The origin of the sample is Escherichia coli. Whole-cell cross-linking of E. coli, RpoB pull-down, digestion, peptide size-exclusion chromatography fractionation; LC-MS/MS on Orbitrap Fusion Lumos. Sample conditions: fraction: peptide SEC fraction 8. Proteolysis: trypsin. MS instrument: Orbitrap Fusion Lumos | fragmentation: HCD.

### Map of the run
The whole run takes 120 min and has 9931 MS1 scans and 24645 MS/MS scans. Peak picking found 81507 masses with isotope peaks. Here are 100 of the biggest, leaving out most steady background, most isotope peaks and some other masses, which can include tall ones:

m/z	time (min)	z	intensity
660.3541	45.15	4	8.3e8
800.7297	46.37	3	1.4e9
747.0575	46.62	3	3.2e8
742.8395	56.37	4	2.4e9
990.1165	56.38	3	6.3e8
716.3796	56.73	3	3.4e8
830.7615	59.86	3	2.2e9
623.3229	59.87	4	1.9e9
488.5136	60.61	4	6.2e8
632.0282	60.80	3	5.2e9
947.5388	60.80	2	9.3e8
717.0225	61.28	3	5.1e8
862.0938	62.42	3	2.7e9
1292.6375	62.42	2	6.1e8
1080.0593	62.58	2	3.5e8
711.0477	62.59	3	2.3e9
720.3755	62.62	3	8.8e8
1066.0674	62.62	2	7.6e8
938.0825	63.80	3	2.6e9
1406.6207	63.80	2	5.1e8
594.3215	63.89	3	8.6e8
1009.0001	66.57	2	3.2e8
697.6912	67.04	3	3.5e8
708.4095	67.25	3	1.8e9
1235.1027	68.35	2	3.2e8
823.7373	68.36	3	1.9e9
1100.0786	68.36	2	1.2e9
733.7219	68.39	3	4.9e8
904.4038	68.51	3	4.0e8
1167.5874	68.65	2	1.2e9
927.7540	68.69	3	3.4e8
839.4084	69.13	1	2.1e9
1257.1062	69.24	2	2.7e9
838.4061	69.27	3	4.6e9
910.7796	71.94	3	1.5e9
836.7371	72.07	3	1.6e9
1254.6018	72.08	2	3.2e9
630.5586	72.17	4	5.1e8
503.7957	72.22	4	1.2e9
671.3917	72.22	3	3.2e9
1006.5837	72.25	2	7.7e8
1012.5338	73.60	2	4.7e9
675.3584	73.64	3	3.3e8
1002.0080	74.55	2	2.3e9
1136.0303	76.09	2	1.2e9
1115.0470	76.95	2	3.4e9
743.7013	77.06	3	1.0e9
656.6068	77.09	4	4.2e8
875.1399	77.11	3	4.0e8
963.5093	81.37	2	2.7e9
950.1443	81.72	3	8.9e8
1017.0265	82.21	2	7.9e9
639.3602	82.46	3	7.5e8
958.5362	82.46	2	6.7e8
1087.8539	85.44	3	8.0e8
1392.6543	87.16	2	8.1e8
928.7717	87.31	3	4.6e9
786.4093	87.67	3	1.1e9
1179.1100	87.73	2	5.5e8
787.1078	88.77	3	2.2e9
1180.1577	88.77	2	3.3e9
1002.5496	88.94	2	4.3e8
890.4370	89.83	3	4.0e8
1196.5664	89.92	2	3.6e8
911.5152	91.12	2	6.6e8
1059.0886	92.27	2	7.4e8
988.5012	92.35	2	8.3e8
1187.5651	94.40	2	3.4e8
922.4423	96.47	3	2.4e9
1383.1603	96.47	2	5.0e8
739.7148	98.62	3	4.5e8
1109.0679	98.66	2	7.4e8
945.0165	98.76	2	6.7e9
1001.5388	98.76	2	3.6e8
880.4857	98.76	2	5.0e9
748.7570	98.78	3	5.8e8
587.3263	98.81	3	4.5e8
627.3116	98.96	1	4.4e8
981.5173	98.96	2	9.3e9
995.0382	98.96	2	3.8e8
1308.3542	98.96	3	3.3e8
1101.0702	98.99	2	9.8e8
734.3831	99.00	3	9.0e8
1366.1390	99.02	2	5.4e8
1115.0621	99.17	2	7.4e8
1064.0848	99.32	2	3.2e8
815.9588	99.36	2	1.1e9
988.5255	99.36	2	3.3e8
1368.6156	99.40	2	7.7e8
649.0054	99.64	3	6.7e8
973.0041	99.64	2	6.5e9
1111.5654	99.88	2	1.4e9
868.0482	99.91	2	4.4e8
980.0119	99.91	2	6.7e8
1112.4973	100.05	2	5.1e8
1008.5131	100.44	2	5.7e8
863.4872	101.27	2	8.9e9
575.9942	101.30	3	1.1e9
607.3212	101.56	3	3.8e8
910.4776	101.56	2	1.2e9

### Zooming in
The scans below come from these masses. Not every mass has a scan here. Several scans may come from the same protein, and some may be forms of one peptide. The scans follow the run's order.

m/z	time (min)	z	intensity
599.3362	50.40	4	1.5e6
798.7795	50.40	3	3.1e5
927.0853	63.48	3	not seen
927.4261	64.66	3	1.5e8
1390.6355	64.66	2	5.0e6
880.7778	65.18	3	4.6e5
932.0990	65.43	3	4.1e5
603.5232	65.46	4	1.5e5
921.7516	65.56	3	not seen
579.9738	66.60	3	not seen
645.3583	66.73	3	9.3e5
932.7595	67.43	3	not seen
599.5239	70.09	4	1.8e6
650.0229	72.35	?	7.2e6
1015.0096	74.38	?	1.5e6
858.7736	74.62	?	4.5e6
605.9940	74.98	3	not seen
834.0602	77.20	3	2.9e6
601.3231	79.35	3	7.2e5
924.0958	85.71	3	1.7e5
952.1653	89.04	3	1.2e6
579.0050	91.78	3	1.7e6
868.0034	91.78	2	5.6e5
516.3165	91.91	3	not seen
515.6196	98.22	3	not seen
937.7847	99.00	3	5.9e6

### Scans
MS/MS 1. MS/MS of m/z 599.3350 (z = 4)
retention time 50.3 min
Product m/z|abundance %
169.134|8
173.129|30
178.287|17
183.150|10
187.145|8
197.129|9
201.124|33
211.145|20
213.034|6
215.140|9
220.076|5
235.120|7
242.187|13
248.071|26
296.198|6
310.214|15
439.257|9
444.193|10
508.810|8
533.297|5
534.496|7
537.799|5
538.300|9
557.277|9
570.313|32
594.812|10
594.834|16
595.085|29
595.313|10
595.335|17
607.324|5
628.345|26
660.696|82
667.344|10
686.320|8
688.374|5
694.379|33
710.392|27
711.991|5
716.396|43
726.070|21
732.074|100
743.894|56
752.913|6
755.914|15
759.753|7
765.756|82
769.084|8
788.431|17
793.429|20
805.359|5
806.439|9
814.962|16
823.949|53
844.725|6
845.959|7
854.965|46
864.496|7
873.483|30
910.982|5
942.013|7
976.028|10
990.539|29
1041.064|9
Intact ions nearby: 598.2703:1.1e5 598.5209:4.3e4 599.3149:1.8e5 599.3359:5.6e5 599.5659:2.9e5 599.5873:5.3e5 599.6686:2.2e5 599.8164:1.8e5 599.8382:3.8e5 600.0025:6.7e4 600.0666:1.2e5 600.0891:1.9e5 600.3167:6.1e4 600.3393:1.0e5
Interpretation: VTITPHVAAITRPAEAVEYISR
ID confidence: 0.99
Peak annotations: 173.129 = a(2)+; 187.145 = internal TI-CO; 197.129 = internal TI-H2O; 201.124 = b(2)+; 215.140 = internal TI; 235.120 = internal PH; 296.198 = b(3)-H2O+; 538.300 = y(4)+; 594.834 = parent-H2O++++; 595.085 = parent-NH3++++; 595.335 = parent-NH3++++ M+1; 628.345 = y(17)+++; 660.696 = y(18)+++; 667.344 = y(5)+; 694.379 = y(19)+++; 732.074 = y(20)+++; 752.913 = y(13)++; 765.756 = y(21)+++; 788.431 = y(14)++; 814.962 = b(16)++; 823.949 = y(15)++; 864.496 = b(17)++; 873.483 = y(16)++; 942.013 = y(17)++; 990.539 = y(18)++; 1041.064 = y(19)++

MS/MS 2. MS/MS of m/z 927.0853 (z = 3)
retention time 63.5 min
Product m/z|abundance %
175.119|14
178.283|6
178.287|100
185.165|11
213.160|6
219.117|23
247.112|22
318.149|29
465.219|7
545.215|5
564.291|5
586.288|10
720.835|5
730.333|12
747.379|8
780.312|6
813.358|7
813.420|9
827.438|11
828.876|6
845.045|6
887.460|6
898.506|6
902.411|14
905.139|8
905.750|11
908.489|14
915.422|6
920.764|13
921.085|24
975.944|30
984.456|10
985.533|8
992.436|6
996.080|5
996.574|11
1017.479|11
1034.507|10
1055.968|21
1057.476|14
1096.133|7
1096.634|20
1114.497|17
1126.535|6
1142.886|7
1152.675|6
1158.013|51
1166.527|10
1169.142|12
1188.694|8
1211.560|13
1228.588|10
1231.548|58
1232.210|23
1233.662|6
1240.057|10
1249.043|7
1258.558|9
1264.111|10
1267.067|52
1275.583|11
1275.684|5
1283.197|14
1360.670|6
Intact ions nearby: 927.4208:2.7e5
Interpretation: no confident match

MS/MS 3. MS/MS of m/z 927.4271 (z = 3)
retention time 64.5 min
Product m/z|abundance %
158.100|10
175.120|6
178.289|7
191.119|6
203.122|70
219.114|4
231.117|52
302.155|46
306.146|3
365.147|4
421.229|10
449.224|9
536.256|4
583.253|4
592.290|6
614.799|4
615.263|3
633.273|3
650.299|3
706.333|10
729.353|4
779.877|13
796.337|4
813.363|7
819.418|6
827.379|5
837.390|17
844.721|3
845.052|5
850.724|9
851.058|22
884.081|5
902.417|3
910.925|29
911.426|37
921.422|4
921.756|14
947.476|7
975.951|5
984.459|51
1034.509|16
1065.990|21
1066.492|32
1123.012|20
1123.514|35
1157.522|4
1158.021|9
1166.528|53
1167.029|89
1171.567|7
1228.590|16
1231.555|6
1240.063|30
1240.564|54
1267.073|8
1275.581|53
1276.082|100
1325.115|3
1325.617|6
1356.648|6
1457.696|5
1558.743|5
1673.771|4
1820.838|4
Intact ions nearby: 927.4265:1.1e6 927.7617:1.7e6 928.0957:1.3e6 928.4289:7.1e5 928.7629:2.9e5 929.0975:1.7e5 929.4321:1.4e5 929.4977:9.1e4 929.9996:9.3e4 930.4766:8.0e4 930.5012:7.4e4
Interpretation: MVAFSNYFFDTTQGHSQINGC[+57.0215]TVR
ID confidence: 0.99
Peak annotations: 175.120 = y(1)+; 191.119 = internal AF-CO; 203.122 = a(2)+; 219.114 = internal AF; 231.117 = b(2)+; 302.155 = b(3)+; 306.146 = internal AFS; 365.147 = internal SNY; 421.229 = a(4)+; 449.224 = b(4)+; 536.256 = b(5)+; 592.290 = y(5)+; 614.799 = y(11)++; 633.273 = b(6)-NH3+; 650.299 = b(6)+; 706.333 = y(6)+; 729.353 = y(13)++; 779.877 = y(14)++; 796.337 = b(7)-NH3+; 813.363 = b(7)+; 819.418 = y(7)+; 837.390 = y(15)++; 850.724 = y(22)+++; 851.058 = y(22)+++ M+1; 902.417 = y(16)-NH3++; 910.925 = y(16)++; 911.426 = y(16)++ M+1; 921.422 = parent-H2O+++; 921.756 = parent-NH3+++; 947.476 = y(8)+; 975.951 = y(17)-NH3++; 984.459 = y(17)++; 1034.509 = y(9)+; 1065.990 = y(18)++; 1066.492 = y(18)++ M+1; 1123.012 = y(19)++; 1123.514 = b(20)++; 1157.522 = y(20)-H2O++; 1158.021 = y(20)-NH3++; 1166.528 = y(20)++; 1167.029 = y(20)++ M+1; 1171.567 = y(10)+; 1228.590 = y(11)+; 1231.555 = y(21)-NH3++; 1240.063 = y(21)++; 1240.564 = y(21)++ M+1; 1267.073 = y(22)-NH3++; 1275.581 = y(22)++; 1276.082 = y(22)++ M+1; 1325.115 = y(23)++; 1325.617 = y(23)++ M+1; 1356.648 = y(12)+; 1457.696 = y(13)+; 1558.743 = y(14)+; 1673.771 = y(15)+; 1820.838 = y(16)+

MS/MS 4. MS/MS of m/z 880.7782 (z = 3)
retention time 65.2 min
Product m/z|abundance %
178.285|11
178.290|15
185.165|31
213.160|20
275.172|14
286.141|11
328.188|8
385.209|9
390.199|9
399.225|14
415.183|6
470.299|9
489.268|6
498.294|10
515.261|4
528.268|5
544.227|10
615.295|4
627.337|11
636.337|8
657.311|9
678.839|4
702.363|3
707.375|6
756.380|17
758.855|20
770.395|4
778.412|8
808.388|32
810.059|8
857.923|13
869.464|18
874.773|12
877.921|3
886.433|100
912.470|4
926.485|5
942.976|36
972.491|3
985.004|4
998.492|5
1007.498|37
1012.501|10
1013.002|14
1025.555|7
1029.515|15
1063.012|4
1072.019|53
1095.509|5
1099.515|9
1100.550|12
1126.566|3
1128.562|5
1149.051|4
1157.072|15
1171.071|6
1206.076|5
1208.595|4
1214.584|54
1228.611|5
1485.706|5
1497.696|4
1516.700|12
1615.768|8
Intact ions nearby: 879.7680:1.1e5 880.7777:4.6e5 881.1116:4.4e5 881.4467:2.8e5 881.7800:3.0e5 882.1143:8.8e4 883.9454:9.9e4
Interpretation: LVDGLEEIGVVC[+57.0215]QQAGGHAAFVDAGK
ID confidence: 0.99
Peak annotations: 185.165 = a(2)+; 213.160 = b(2)+; 275.172 = y(3)+; 286.141 = internal DGL; 328.188 = b(3)+; 385.209 = b(4)+; 390.199 = y(4)+; 399.225 = internal EIGV; 415.183 = internal DGLE; 470.299 = a(5)+; 489.268 = y(5)+; 498.294 = b(5)+; 515.261 = y(11)++; 627.337 = b(6)+; 636.337 = y(6)+; 678.839 = y(14)++; 707.375 = y(7)+; 756.380 = b(7)+; 758.855 = y(15)++; 778.412 = y(8)+; 808.388 = y(16)++; 810.059 = y(24)+++; 857.923 = y(17)++; 869.464 = b(8)+; 874.773 = parent-H2O+++; 877.921 = y(18)-NH3++; 886.433 = y(18)++; 926.485 = b(9)+; 942.976 = y(19)++; 972.491 = y(10)+; 998.492 = y(20)-H2O++; 1007.498 = y(20)++; 1025.555 = b(10)+; 1029.515 = y(11)+; 1063.012 = y(21)-H2O++; 1072.019 = y(21)++; 1100.550 = y(12)+; 1128.562 = y(22)++; 1157.072 = y(23)++; 1206.076 = y(24)-NH3++; 1214.584 = y(24)++; 1228.611 = y(13)+; 1516.700 = y(15)+; 1615.768 = y(16)+

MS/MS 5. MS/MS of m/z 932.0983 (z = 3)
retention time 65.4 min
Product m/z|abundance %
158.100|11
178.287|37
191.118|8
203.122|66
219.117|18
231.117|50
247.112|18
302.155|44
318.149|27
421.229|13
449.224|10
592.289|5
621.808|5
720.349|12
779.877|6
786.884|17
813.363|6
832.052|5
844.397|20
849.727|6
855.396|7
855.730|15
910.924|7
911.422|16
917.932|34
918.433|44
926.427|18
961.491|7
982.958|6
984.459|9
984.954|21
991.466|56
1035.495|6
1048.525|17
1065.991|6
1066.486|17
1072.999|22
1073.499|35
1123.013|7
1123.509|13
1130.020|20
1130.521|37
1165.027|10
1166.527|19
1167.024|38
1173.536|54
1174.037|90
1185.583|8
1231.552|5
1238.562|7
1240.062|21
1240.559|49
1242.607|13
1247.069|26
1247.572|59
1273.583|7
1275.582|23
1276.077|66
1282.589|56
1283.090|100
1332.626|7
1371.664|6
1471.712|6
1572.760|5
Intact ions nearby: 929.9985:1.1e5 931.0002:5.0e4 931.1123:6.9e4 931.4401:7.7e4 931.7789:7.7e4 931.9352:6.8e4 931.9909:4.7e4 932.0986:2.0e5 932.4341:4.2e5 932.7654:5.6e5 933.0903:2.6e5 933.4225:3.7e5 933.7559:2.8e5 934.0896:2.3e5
Compared with scan 3, this peptide measures about 14.01 Da heavier. Recurring here: that scan's b(2)+, b(3)+, b(4)+, b(7)+ and b(20)++. Shifted by that mass: scan 3's y(6)+ to 720.349, y(8)+ to 961.491, y(9)+ to 1048.525, y(10)+ to 1185.583, y(11)+ to 1242.607.
Interpretation: MVAFSNYFFDTTQGHSQINGC[+57.0215]TVR[+14.0157]
ID confidence: 0.75
Peak annotations: 203.122 = a(2)+; 231.117 = b(2)+; 302.155 = b(3)+; 421.229 = a(4)+; 449.224 = b(4)+; 621.808 = y(11)++; 720.349 = y(6)+; 786.884 = y(14)++; 813.363 = b(7)+; 844.397 = y(15)++; 855.396 = y(22)+++; 855.730 = y(22)+++ M+1; 917.932 = y(16)++; 918.433 = y(16)++ M+1; 926.427 = parent-NH3+++; 961.491 = y(8)+; 982.958 = y(17)-NH3++; 991.466 = y(17)++; 1048.525 = y(9)+; 1072.999 = y(18)++; 1073.499 = y(18)++ M+1; 1123.509 = b(20)++; 1130.020 = y(19)++; 1130.521 = y(19)++ M+1; 1165.027 = y(20)-NH3++; 1173.536 = y(20)++; 1174.037 = y(20)++ M+1; 1185.583 = y(10)+; 1238.562 = y(21)-NH3++; 1242.607 = y(11)+; 1247.069 = y(21)++; 1247.572 = y(21)++ M+1; 1273.583 = y(22)-H2O++; 1282.589 = y(22)++; 1283.090 = y(22)++ M+1; 1471.712 = y(13)+; 1572.760 = y(14)+

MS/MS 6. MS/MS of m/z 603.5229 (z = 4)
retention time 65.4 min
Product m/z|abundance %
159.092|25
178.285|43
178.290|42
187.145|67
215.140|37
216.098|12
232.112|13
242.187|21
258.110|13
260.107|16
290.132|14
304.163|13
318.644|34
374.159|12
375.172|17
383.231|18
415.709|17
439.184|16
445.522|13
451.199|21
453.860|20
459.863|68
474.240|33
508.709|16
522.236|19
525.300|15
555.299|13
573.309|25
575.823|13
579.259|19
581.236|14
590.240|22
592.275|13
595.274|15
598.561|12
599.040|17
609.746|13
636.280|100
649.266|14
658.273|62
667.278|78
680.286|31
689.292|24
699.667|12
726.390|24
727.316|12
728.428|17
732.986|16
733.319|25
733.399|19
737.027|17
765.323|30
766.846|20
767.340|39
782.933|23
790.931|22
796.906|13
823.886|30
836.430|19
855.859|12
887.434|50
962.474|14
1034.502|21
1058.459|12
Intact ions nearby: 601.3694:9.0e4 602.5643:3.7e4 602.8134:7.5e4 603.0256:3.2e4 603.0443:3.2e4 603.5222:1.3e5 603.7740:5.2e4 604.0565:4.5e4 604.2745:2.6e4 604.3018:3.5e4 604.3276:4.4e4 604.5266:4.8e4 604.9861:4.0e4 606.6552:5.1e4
Interpretation: TLC[+57.0215]VVQEGFPTYGGLEGGAM[+15.9949]ER + an aluminium ion in place of three protons (+23.958 Da) (site open)
ID confidence: 0.90
Peak annotations: 187.145 = a(2)+; 215.140 = b(2)+; 290.132 = y(5)++; 304.163 = y(2)+; 318.644 = y(6)++; 375.172 = b(3)+; 451.199 = y(3)+; 474.240 = b(4)+; 508.709 = y(10)++; 522.236 = y(4)+; 555.299 = b(5)-H2O+; 573.309 = b(5)+; 579.259 = y(5)+; 581.236 = y(11)-H2O++; 590.240 = y(11)++; 636.280 = y(6)+; 680.286 = y(13)-H2O++; 689.292 = y(13)++; 855.859 = y(16)++; 887.434 = b(8)+; 1034.502 = b(9)+

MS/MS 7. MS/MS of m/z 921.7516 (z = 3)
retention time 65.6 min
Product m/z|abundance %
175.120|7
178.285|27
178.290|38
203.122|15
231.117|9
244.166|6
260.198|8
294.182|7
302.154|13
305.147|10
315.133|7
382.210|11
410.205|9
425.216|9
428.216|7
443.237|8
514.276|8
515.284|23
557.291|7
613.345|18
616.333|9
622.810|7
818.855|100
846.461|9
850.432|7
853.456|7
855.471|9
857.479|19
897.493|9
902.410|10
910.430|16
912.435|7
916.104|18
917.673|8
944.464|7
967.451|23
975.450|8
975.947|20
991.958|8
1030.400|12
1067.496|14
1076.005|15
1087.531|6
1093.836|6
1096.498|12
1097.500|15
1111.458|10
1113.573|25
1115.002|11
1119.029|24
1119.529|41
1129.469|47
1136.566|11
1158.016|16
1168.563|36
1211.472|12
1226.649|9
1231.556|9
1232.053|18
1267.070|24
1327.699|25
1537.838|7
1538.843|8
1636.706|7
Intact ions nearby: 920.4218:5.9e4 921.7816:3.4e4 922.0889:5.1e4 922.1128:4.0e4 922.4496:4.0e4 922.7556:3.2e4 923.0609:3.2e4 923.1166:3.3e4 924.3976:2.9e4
Interpretation: MVAFSNYFFDTTQGHSQIN[-17.0265]GC[+57.0215]TVR
ID confidence: 0.25
Lower-ranked matches: MVAFSNYFFDTTQGHSQ[-17.0265]INGC[+57.0215]TVR, probability 0.10
Peak annotations (first sequence): 175.120 = y(1)+; 203.122 = a(2)+; 231.117 = b(2)+; 302.154 = b(3)+; 902.410 = y(16)++; 912.435 = y(8)-H2O+; 975.947 = y(17)++; 1115.002 = b(20)++; 1158.016 = y(20)++; 1231.556 = y(21)++; 1232.053 = y(21)++ M+1; 1267.070 = y(22)++

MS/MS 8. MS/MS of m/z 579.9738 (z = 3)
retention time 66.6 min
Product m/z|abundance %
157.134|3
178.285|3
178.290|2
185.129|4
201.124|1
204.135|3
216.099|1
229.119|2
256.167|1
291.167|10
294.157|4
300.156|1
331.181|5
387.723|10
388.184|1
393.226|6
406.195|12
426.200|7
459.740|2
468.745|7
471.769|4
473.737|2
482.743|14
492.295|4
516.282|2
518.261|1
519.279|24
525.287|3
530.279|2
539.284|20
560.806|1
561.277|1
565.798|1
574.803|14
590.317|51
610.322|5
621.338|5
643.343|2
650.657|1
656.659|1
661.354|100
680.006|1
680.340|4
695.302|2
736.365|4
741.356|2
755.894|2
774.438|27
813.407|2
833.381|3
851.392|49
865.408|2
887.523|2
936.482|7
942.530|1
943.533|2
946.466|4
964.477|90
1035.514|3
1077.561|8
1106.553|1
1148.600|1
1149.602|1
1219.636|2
Interpretation: GVHVVEDDLLAALDSGK
ID confidence: 0.99
Peak annotations: 157.134 = internal LA-CO; 185.129 = internal LA; 201.124 = internal VE-CO; 204.135 = y(2)+; 229.119 = internal VE; 256.167 = internal LAA; 291.167 = y(3)+; 294.157 = b(3)+; 300.156 = internal ALD; 331.181 = y(7)++; 387.723 = y(8)++; 388.184 = y(4)-H2O+; 393.226 = b(4)+; 406.195 = y(4)+; 426.200 = b(8)++; 473.737 = b(9)-H2O++; 482.743 = b(9)++; 492.295 = b(5)+; 519.279 = y(5)+; 530.279 = b(10)-H2O++; 539.284 = b(10)++; 565.798 = b(11)-H2O++; 574.803 = b(11)++; 590.317 = y(6)+; 610.322 = b(12)++; 621.338 = b(6)+; 643.343 = y(7)-H2O+; 661.354 = y(7)+; 736.365 = b(7)+; 774.438 = y(8)+; 833.381 = b(8)-H2O+; 851.392 = b(8)+; 887.523 = y(9)+; 936.482 = a(9)+; 946.466 = b(9)-H2O+; 964.477 = b(9)+; 1077.561 = b(10)+; 1148.600 = b(11)+; 1149.602 = b(11)+ M+1; 1219.636 = b(12)+

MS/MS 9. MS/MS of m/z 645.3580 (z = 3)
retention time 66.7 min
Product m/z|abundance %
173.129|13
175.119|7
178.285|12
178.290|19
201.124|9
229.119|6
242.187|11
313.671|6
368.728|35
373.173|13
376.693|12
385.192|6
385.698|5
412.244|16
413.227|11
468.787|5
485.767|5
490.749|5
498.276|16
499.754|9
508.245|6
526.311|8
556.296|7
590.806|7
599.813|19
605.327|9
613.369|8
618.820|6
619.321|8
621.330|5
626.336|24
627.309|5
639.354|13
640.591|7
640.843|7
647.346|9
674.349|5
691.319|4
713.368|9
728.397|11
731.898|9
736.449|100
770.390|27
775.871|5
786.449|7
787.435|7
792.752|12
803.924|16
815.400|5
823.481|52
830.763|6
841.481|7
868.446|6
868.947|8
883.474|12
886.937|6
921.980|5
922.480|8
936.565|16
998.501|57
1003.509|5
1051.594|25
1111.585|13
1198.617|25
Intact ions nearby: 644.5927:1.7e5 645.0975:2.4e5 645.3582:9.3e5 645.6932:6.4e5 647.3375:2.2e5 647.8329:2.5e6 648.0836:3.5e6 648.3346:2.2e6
Interpretation: unidentified

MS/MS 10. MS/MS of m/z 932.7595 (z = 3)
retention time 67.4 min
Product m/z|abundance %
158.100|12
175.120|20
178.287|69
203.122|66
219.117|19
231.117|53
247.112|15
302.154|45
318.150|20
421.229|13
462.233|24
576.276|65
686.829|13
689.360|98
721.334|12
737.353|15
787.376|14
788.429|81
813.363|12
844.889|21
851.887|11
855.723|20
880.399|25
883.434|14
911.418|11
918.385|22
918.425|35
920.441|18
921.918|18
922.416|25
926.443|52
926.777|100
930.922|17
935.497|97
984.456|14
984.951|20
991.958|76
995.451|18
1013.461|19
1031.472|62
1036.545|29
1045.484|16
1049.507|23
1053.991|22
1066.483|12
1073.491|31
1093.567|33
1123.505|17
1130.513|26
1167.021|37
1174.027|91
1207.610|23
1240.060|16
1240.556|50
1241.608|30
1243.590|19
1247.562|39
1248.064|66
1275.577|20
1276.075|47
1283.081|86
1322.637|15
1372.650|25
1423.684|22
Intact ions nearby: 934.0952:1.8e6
Interpretation: MVAFSNYFFDTTQGH[+15.9949]SQINGC[+57.0215]TVR
ID confidence: 0.30
Peak annotations: 175.120 = y(1)+; 203.122 = a(2)+; 231.117 = b(2)+; 302.154 = b(3)+; 686.829 = y(12)++; 737.353 = y(13)++; 813.363 = b(7)+; 1248.064 = y(21)++; 1372.650 = y(12)+

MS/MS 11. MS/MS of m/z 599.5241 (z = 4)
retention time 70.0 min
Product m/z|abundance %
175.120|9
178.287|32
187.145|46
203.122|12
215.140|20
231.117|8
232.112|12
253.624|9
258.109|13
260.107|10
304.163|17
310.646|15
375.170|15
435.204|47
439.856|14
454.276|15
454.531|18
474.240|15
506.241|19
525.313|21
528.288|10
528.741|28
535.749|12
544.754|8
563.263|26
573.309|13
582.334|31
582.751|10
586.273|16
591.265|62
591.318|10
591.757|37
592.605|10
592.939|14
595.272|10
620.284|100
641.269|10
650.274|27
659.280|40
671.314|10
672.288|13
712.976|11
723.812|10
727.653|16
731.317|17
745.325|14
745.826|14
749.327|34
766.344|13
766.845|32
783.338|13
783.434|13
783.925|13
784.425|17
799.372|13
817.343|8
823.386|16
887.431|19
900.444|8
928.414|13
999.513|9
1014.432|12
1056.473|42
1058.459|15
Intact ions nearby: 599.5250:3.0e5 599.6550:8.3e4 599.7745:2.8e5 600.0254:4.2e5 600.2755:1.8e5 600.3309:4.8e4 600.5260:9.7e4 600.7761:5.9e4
Interpretation: no peptide assigned

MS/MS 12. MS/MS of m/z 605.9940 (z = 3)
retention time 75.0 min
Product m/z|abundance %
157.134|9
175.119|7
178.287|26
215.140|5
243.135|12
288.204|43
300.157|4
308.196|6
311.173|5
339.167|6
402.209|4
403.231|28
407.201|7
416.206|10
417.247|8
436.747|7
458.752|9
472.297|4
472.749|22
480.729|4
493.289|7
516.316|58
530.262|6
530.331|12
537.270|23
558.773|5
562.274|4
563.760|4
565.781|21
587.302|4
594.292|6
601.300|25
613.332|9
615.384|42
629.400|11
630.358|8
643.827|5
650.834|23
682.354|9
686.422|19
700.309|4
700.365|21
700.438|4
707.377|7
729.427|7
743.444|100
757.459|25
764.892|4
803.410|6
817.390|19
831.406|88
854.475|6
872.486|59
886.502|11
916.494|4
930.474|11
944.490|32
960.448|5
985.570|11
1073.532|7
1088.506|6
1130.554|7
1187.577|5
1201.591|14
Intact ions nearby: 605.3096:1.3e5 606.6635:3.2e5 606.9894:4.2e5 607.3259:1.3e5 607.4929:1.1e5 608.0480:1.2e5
Interpretation: ERAE[+14.0157]ISMLEGAVLDIR
ID confidence: 0.35
Lower-ranked matches: E[+14.0157]RAEISMLEGAVLDIR, probability 0.35; ER[+14.0157]AEISMLEGAVLDIR, probability 0.20
Peak annotations (first sequence): 175.119 = y(1)+; 215.140 = internal LE-CO; 243.135 = internal LE; 288.204 = y(2)+; 300.157 = internal LEG; 308.196 = y(5)++; 403.231 = y(3)+; 407.201 = b(7)-H2O++; 416.206 = b(7)++; 436.747 = y(8)++; 472.749 = b(8)++; 493.289 = y(9)++; 516.316 = y(4)+; 537.270 = b(9)++; 565.781 = b(10)++; 601.300 = b(11)++; 613.332 = b(5)+; 615.384 = y(5)+; 650.834 = b(12)++; 682.354 = b(6)-H2O+; 686.422 = y(6)+; 700.365 = b(6)+; 707.377 = b(13)++; 743.444 = y(7)+; 764.892 = b(14)++; 803.410 = a(7)+; 831.406 = b(7)+; 854.475 = y(8)-H2O+; 872.486 = y(8)+; 916.494 = a(8)+; 944.490 = b(8)+; 985.570 = y(9)+; 1073.532 = b(9)+; 1130.554 = b(10)+; 1201.591 = b(11)+

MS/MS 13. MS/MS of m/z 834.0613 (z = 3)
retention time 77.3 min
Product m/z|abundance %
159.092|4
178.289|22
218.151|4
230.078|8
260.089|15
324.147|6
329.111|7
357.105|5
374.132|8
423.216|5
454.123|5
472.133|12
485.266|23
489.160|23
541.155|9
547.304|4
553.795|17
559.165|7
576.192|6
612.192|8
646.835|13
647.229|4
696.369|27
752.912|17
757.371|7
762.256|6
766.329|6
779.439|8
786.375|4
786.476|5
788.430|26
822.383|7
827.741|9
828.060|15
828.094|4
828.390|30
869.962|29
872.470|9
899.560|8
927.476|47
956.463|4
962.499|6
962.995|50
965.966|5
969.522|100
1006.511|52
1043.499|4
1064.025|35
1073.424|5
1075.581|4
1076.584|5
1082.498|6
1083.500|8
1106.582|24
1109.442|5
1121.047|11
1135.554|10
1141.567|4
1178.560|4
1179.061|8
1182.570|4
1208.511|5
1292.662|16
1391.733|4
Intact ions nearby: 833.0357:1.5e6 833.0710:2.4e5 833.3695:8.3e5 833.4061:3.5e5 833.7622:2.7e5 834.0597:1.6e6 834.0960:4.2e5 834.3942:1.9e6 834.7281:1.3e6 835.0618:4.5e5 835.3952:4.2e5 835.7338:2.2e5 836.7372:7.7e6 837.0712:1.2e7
Interpretation: SGDNDSADYALVWHPPVEMLAGR
ID confidence: 0.99
Peak annotations: 159.092 = imm. W; 230.078 = internal DN; 260.089 = b(3)+; 324.147 = internal WH; 357.105 = b(4)-NH3+; 374.132 = b(4)+; 423.216 = internal VWH; 472.133 = b(5)-NH3+; 485.266 = y(9)++; 489.160 = b(5)+; 547.304 = y(5)+; 553.795 = y(10)++; 559.165 = b(6)-NH3+; 576.192 = b(6)+; 646.835 = y(11)++; 647.229 = b(7)+; 696.369 = y(12)++; 752.912 = y(13)++; 762.256 = b(8)+; 766.329 = b(14)++; 788.430 = y(14)++; 828.060 = parent-H2O+++; 828.390 = parent-NH3+++; 869.962 = y(15)++; 872.470 = y(8)+; 927.476 = y(16)++; 962.995 = y(17)++; 969.522 = y(9)+; 1006.511 = y(18)++; 1064.025 = y(19)++; 1106.582 = y(10)+; 1109.442 = b(11)+; 1121.047 = y(20)++; 1178.560 = y(21)++; 1179.061 = y(21)++ M+1; 1208.511 = b(12)+; 1292.662 = y(11)+; 1391.733 = y(12)+

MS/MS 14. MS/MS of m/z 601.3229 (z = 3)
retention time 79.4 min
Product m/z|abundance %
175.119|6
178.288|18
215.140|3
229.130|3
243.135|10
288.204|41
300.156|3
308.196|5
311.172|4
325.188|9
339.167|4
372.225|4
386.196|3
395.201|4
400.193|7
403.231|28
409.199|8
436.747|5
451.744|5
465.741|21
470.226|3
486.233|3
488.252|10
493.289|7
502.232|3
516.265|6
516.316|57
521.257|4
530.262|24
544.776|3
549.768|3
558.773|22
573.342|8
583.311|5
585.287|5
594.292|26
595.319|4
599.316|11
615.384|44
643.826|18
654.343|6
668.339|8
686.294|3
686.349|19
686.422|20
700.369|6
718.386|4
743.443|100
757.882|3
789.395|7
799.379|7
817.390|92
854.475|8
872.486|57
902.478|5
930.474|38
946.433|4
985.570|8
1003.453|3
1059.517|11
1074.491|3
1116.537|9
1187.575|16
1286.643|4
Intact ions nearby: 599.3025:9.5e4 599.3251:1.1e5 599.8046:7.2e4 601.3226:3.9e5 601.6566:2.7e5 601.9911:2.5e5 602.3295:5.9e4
Interpretation: ERAEISMLEGAVLDIR
ID confidence: 0.99
Peak annotations: 175.119 = y(1)+; 215.140 = internal EI-CO; 243.135 = internal EI; 288.204 = y(2)+; 300.156 = internal LEG; 308.196 = y(5)++; 372.225 = y(7)++; 400.193 = b(7)-H2O++; 403.231 = y(3)+; 409.199 = b(7)++; 436.747 = y(8)++; 465.741 = b(8)++; 486.233 = b(4)+; 493.289 = y(9)++; 516.316 = y(4)+; 521.257 = b(9)-H2O++; 530.262 = b(9)++; 549.768 = b(10)-H2O++; 558.773 = b(10)++; 585.287 = b(11)-H2O++; 594.292 = b(11)++; 595.319 = parent-H2O+++; 599.316 = b(5)+; 615.384 = y(5)+; 643.826 = b(12)++; 668.339 = b(6)-H2O+; 686.349 = b(6)+; 686.422 = y(6)+; 700.369 = b(13)++; 743.443 = y(7)+; 757.882 = b(14)++; 789.395 = a(7)+; 799.379 = b(7)-H2O+; 817.390 = b(7)+; 854.475 = y(8)-H2O+; 872.486 = y(8)+; 902.478 = a(8)+; 930.474 = b(8)+; 985.570 = y(9)+; 1059.517 = b(9)+; 1116.537 = b(10)+; 1187.575 = b(11)+; 1286.643 = b(12)+

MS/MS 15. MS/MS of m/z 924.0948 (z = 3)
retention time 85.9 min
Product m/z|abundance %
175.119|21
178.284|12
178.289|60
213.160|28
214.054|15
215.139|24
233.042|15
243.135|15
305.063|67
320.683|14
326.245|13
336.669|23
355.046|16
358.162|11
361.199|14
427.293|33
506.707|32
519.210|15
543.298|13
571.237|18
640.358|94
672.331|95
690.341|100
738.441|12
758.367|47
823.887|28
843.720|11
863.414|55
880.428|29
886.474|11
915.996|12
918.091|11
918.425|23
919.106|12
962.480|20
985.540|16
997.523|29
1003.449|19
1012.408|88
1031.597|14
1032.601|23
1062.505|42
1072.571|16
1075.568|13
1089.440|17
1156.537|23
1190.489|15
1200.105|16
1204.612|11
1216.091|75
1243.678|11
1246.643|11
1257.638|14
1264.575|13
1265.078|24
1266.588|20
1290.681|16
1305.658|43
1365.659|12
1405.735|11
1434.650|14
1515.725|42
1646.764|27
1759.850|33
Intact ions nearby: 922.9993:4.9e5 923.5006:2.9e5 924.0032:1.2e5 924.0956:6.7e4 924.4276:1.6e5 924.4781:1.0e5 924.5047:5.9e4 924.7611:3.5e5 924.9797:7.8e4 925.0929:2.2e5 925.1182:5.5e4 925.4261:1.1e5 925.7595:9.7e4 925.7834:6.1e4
Interpretation: LEDTGMGEQM[+15.9949]QEYAVSQVLHWFR
ID confidence: 0.90
Peak annotations: 175.119 = y(1)+; 215.139 = a(2)+; 243.135 = b(2)+; 358.162 = b(3)+; 918.091 = parent-H2O+++; 918.425 = parent-NH3+++; 985.540 = y(7)+; 1062.505 = y(17)++; 1072.571 = y(8)+; 1156.537 = y(19)++; 1264.575 = y(21)++; 1265.078 = y(21)++ M+1; 1405.735 = y(11)+

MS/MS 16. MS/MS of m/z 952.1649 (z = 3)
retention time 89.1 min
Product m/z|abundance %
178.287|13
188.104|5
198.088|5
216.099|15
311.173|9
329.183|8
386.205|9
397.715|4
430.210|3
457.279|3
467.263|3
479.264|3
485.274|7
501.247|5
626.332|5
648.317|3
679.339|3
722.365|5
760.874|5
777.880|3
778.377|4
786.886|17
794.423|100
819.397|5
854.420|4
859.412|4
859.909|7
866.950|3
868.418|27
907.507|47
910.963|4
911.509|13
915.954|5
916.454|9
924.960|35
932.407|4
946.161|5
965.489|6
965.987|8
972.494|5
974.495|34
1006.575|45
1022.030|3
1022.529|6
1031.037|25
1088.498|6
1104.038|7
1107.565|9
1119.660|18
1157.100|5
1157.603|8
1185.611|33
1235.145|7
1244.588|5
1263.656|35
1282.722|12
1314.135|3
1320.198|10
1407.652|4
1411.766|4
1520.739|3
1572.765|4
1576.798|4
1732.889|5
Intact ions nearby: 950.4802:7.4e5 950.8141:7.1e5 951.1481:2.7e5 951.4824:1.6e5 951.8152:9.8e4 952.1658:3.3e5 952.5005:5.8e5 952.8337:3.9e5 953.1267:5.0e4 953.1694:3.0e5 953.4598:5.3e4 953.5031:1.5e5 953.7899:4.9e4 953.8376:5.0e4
Interpretation: NTIGVGVNRPGC[+57.0215]FAEYLVIPAFNAFK
ID confidence: 0.99
Peak annotations: 188.104 = a(2)+; 198.088 = b(2)-H2O+; 216.099 = b(2)+; 311.173 = b(3)-H2O+; 329.183 = b(3)+; 386.205 = b(4)+; 397.715 = y(7)++; 430.210 = internal PAFN; 457.279 = a(5)+; 467.263 = b(5)-H2O+; 479.264 = y(4)+; 485.274 = b(5)+; 501.247 = internal PAFNA; 626.332 = y(5)+; 648.317 = internal PAFNAF; 722.365 = b(14)++; 777.880 = b(15)-H2O++; 778.377 = b(15)-NH3++; 786.886 = b(15)++; 794.423 = y(7)+; 859.412 = b(16)-H2O++; 859.909 = b(16)-NH3++; 868.418 = b(16)++; 907.507 = y(8)+; 911.509 = b(9)+; 915.954 = b(17)-H2O++; 916.454 = b(17)-NH3++; 924.960 = b(17)++; 946.161 = parent-H2O+++; 965.489 = b(18)-H2O++; 965.987 = b(18)-NH3++; 972.494 = y(17)++; 974.495 = b(18)++; 1006.575 = y(9)+; 1022.030 = b(19)-H2O++; 1022.529 = b(19)-NH3++; 1031.037 = b(19)++; 1107.565 = y(19)++; 1119.660 = y(10)+; 1157.100 = y(20)++; 1157.603 = y(20)++ M+1; 1185.611 = y(21)++; 1235.145 = y(22)++; 1263.656 = y(23)++; 1282.722 = y(11)+; 1320.198 = y(24)++; 1411.766 = y(12)+; 1572.765 = b(15)+

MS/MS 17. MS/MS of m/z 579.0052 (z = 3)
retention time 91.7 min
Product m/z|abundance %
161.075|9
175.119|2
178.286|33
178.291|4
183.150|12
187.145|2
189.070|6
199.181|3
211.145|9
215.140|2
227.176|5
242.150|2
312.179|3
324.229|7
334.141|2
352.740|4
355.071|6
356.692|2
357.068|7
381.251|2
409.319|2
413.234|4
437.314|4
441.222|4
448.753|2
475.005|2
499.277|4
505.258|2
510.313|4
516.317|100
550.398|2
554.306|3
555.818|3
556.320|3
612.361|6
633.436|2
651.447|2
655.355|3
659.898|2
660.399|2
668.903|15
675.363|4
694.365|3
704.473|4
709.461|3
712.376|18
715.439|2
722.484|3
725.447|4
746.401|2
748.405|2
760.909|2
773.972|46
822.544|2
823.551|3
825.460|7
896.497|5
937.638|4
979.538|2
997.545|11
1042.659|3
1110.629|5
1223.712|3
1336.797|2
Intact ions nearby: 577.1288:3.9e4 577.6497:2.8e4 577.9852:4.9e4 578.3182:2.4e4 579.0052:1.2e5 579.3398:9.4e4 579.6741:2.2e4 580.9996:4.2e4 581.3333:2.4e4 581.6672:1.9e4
Interpretation: GMPILLLTALGTIEHR
ID confidence: 0.99
Peak annotations: 161.075 = a(2)+; 175.119 = y(1)+; 183.150 = internal PI-CO; 187.145 = internal LT-CO; 189.070 = b(2)+; 199.181 = internal IL-CO; 211.145 = internal PI; 215.140 = internal LT; 227.176 = internal IL; 242.150 = internal ALG; 312.179 = y(2)+; 324.229 = internal PIL; 356.692 = y(6)++; 413.234 = y(7)++; 437.314 = internal PILL; 441.222 = y(3)+; 448.753 = y(8)++; 499.277 = y(9)++; 516.317 = y(14)+++; 550.398 = internal PILLL; 554.306 = y(4)+; 555.818 = y(10)++; 556.320 = y(10)++ M+1; 612.361 = y(11)++; 651.447 = internal PILLLT; 655.355 = y(5)+; 659.898 = y(12)-H2O++; 660.399 = y(12)-H2O++ M+1; 668.903 = y(12)++; 694.365 = y(6)-H2O+; 712.376 = y(6)+; 725.447 = y(13)++; 773.972 = y(14)++; 825.460 = y(7)+; 896.497 = y(8)+; 979.538 = y(9)-H2O+; 997.545 = y(9)+; 1110.629 = y(10)+; 1223.712 = y(11)+; 1336.797 = y(12)+

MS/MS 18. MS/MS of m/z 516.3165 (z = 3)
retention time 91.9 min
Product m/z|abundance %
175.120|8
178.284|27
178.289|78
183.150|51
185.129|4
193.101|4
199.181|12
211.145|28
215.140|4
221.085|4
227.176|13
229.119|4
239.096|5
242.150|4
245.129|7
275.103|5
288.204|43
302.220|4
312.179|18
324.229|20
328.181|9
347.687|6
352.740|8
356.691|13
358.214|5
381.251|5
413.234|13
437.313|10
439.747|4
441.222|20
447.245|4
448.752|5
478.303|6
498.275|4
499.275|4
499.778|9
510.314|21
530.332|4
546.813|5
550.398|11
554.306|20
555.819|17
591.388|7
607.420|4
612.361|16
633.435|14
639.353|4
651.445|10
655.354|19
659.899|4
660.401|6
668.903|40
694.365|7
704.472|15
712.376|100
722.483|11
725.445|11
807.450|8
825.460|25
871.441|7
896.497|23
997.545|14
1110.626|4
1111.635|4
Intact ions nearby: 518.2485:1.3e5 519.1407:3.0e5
Compared with scan 17, the neutral mass is about 188.07 Da lighter. Shared peaks include that scan's y(8)++, y(9)+, y(9)++, y(10)+, y(10)++, y(11)++, y(12)++ and y(13)++.
Interpretation: PILLLTALGTIEHR
ID confidence: 0.99
Peak annotations: 175.120 = y(1)+; 183.150 = a(2)+; 185.129 = internal AL; 199.181 = internal IL-CO; 211.145 = b(2)+; 215.140 = internal LT; 227.176 = internal IL; 242.150 = internal ALG; 312.179 = y(2)+; 324.229 = b(3)+; 328.181 = y(5)++; 347.687 = y(6)-H2O++; 356.691 = y(6)++; 413.234 = y(7)++; 437.313 = b(4)+; 439.747 = y(8)-H2O++; 441.222 = y(3)+; 448.752 = y(8)++; 499.275 = y(9)++; 510.314 = parent-H2O+++; 546.813 = y(10)-H2O++; 550.398 = b(5)+; 554.306 = y(4)+; 555.819 = y(10)++; 612.361 = y(11)++; 633.435 = b(6)-H2O+; 651.445 = b(6)+; 655.354 = y(5)+; 659.899 = y(12)-H2O++; 668.903 = y(12)++; 694.365 = y(6)-H2O+; 704.472 = b(7)-H2O+; 712.376 = y(6)+; 722.483 = b(7)+; 725.445 = y(13)++; 807.450 = y(7)-H2O+; 825.460 = y(7)+; 896.497 = y(8)+; 997.545 = y(9)+; 1110.626 = y(10)+; 1111.635 = y(10)+ M+1

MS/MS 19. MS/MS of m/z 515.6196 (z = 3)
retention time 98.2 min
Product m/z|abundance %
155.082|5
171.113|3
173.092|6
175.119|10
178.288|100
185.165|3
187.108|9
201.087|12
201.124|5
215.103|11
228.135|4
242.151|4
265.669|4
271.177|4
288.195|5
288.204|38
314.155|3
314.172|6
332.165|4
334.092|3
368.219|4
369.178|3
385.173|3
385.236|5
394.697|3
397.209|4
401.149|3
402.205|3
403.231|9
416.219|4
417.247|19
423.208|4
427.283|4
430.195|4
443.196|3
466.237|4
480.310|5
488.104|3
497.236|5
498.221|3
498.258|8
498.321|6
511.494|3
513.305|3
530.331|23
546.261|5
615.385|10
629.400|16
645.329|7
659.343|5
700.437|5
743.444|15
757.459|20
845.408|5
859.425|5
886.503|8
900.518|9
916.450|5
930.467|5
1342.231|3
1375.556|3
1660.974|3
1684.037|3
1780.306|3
Interpretation: unidentified

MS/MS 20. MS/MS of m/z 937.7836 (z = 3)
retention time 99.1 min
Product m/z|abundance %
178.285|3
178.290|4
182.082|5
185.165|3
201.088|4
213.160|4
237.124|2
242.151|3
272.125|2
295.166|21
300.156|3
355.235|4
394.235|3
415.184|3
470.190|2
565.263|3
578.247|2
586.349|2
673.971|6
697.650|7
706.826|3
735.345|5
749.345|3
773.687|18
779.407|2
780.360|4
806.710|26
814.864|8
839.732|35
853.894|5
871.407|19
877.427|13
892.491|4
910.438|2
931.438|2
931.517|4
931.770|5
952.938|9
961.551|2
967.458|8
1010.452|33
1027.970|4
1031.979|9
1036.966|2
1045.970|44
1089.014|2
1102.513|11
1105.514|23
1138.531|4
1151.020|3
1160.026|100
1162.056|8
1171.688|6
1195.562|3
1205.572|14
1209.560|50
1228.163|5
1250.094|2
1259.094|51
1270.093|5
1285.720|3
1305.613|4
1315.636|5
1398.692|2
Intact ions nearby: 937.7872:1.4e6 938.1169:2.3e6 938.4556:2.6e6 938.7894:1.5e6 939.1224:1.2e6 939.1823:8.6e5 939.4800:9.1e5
Interpretation: TYLNGDHVTHPDFMLYDALDVVLY
ID confidence: 0.99
Peak annotations: 182.082 = y(1)+; 185.165 = internal VL-CO; 213.160 = internal VL; 237.124 = a(2)+; 295.166 = y(2)+; 300.156 = internal DAL; 394.235 = y(3)+; 415.184 = internal DALD; 749.345 = b(13)++; 814.864 = b(14)++; 871.407 = b(15)++; 952.938 = b(16)++; 1010.452 = b(17)++; 1036.966 = b(18)-H2O++; 1045.970 = b(18)++; 1102.513 = b(19)++; 1138.531 = b(10)+; 1151.020 = b(20)-H2O++; 1160.026 = b(20)++; 1209.560 = b(21)++; 1250.094 = b(22)-H2O++; 1259.094 = b(22)++; 1315.636 = b(23)++

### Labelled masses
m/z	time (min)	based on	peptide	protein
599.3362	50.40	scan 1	VTITPHVAAITRPAEAVEYISR	ghrA
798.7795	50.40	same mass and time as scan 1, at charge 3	VTITPHVAAITRPAEAVEYISR	ghrA
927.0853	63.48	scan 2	not assigned	-
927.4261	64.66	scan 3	MVAFSNYFFDTTQGHSQINGC[+57.0215]TVR	tnaA
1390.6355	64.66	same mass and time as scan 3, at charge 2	MVAFSNYFFDTTQGHSQINGC[+57.0215]TVR	tnaA
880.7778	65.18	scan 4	LVDGLEEIGVVC[+57.0215]QQAGGHAAFVDAGK	tnaA
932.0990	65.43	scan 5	MVAFSNYFFDTTQGHSQINGC[+57.0215]TVR[+14.0157] (uncertain)	tnaA, if the peptide is right
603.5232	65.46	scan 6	TLC[+57.0215]VVQEGFPTYGGLEGGAM[+15.9949]ER plus an aluminium ion in place of three protons (+23.958 Da), site not determined	tnaA
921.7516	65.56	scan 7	MVAFSNYFFDTTQGHSQIN[-17.0265]GC[+57.0215]TVR (only a guess)	tnaA, if the peptide is right
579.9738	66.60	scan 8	GVHVVEDDLLAALDSGK	ghrA
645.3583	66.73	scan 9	not assigned	-
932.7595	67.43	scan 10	MVAFSNYFFDTTQGH[+15.9949]SQINGC[+57.0215]TVR (only a guess)	tnaA, if the peptide is right
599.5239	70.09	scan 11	not assigned	-
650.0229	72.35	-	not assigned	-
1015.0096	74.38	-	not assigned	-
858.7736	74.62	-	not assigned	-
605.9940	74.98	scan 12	ERAE[+14.0157]ISMLEGAVLDIR (site uncertain)	Glutathione S-transferase class-mu 26 kDa isozyme (P08515)
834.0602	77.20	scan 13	SGDNDSADYALVWHPPVEMLAGR	ghrA
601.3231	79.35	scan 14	ERAEISMLEGAVLDIR	Glutathione S-transferase class-mu 26 kDa isozyme (P08515)
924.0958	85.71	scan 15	LEDTGMGEQM[+15.9949]QEYAVSQVLHWFR	ghrA
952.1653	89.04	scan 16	NTIGVGVNRPGC[+57.0215]FAEYLVIPAFNAFK	tdh
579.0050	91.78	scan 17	GMPILLLTALGTIEHR	cusR
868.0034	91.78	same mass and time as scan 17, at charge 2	GMPILLLTALGTIEHR	cusR
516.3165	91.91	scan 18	PILLLTALGTIEHR	cusR
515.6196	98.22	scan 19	not assigned	-
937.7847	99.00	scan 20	TYLNGDHVTHPDFMLYDALDVVLY	Glutathione S-transferase class-mu 26 kDa isozyme (P08515)

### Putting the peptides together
- Scans 1, 8, 13 and 15: 4 peptides of Glyoxylate/hydroxypyruvate reductase A (ghrA, P75913). These scans cover residues 33-55, 90-112, 228-244 and 270-291 of its 312 residues.
- Scans 3, 4 and 6: 3 peptides of Tryptophanase (tnaA, Q8XB34). These scans cover residues 128-151, 296-317 and 341-366 of its 471 residues. Scans 5, 7 and 10 may belong here too.
- Scans 12, 14 and 20: 2 peptides of Glutathione S-transferase class-mu 26 kDa isozyme (P08515, Schistosoma japonicum). These scans cover residues 88-103 and 141-164 of its 218 residues.
- Scans 17 and 18: 2 peptides of Transcriptional regulatory protein CusR (cusR, P0AD00). These scans cover residues 72-87 of its 227 residues.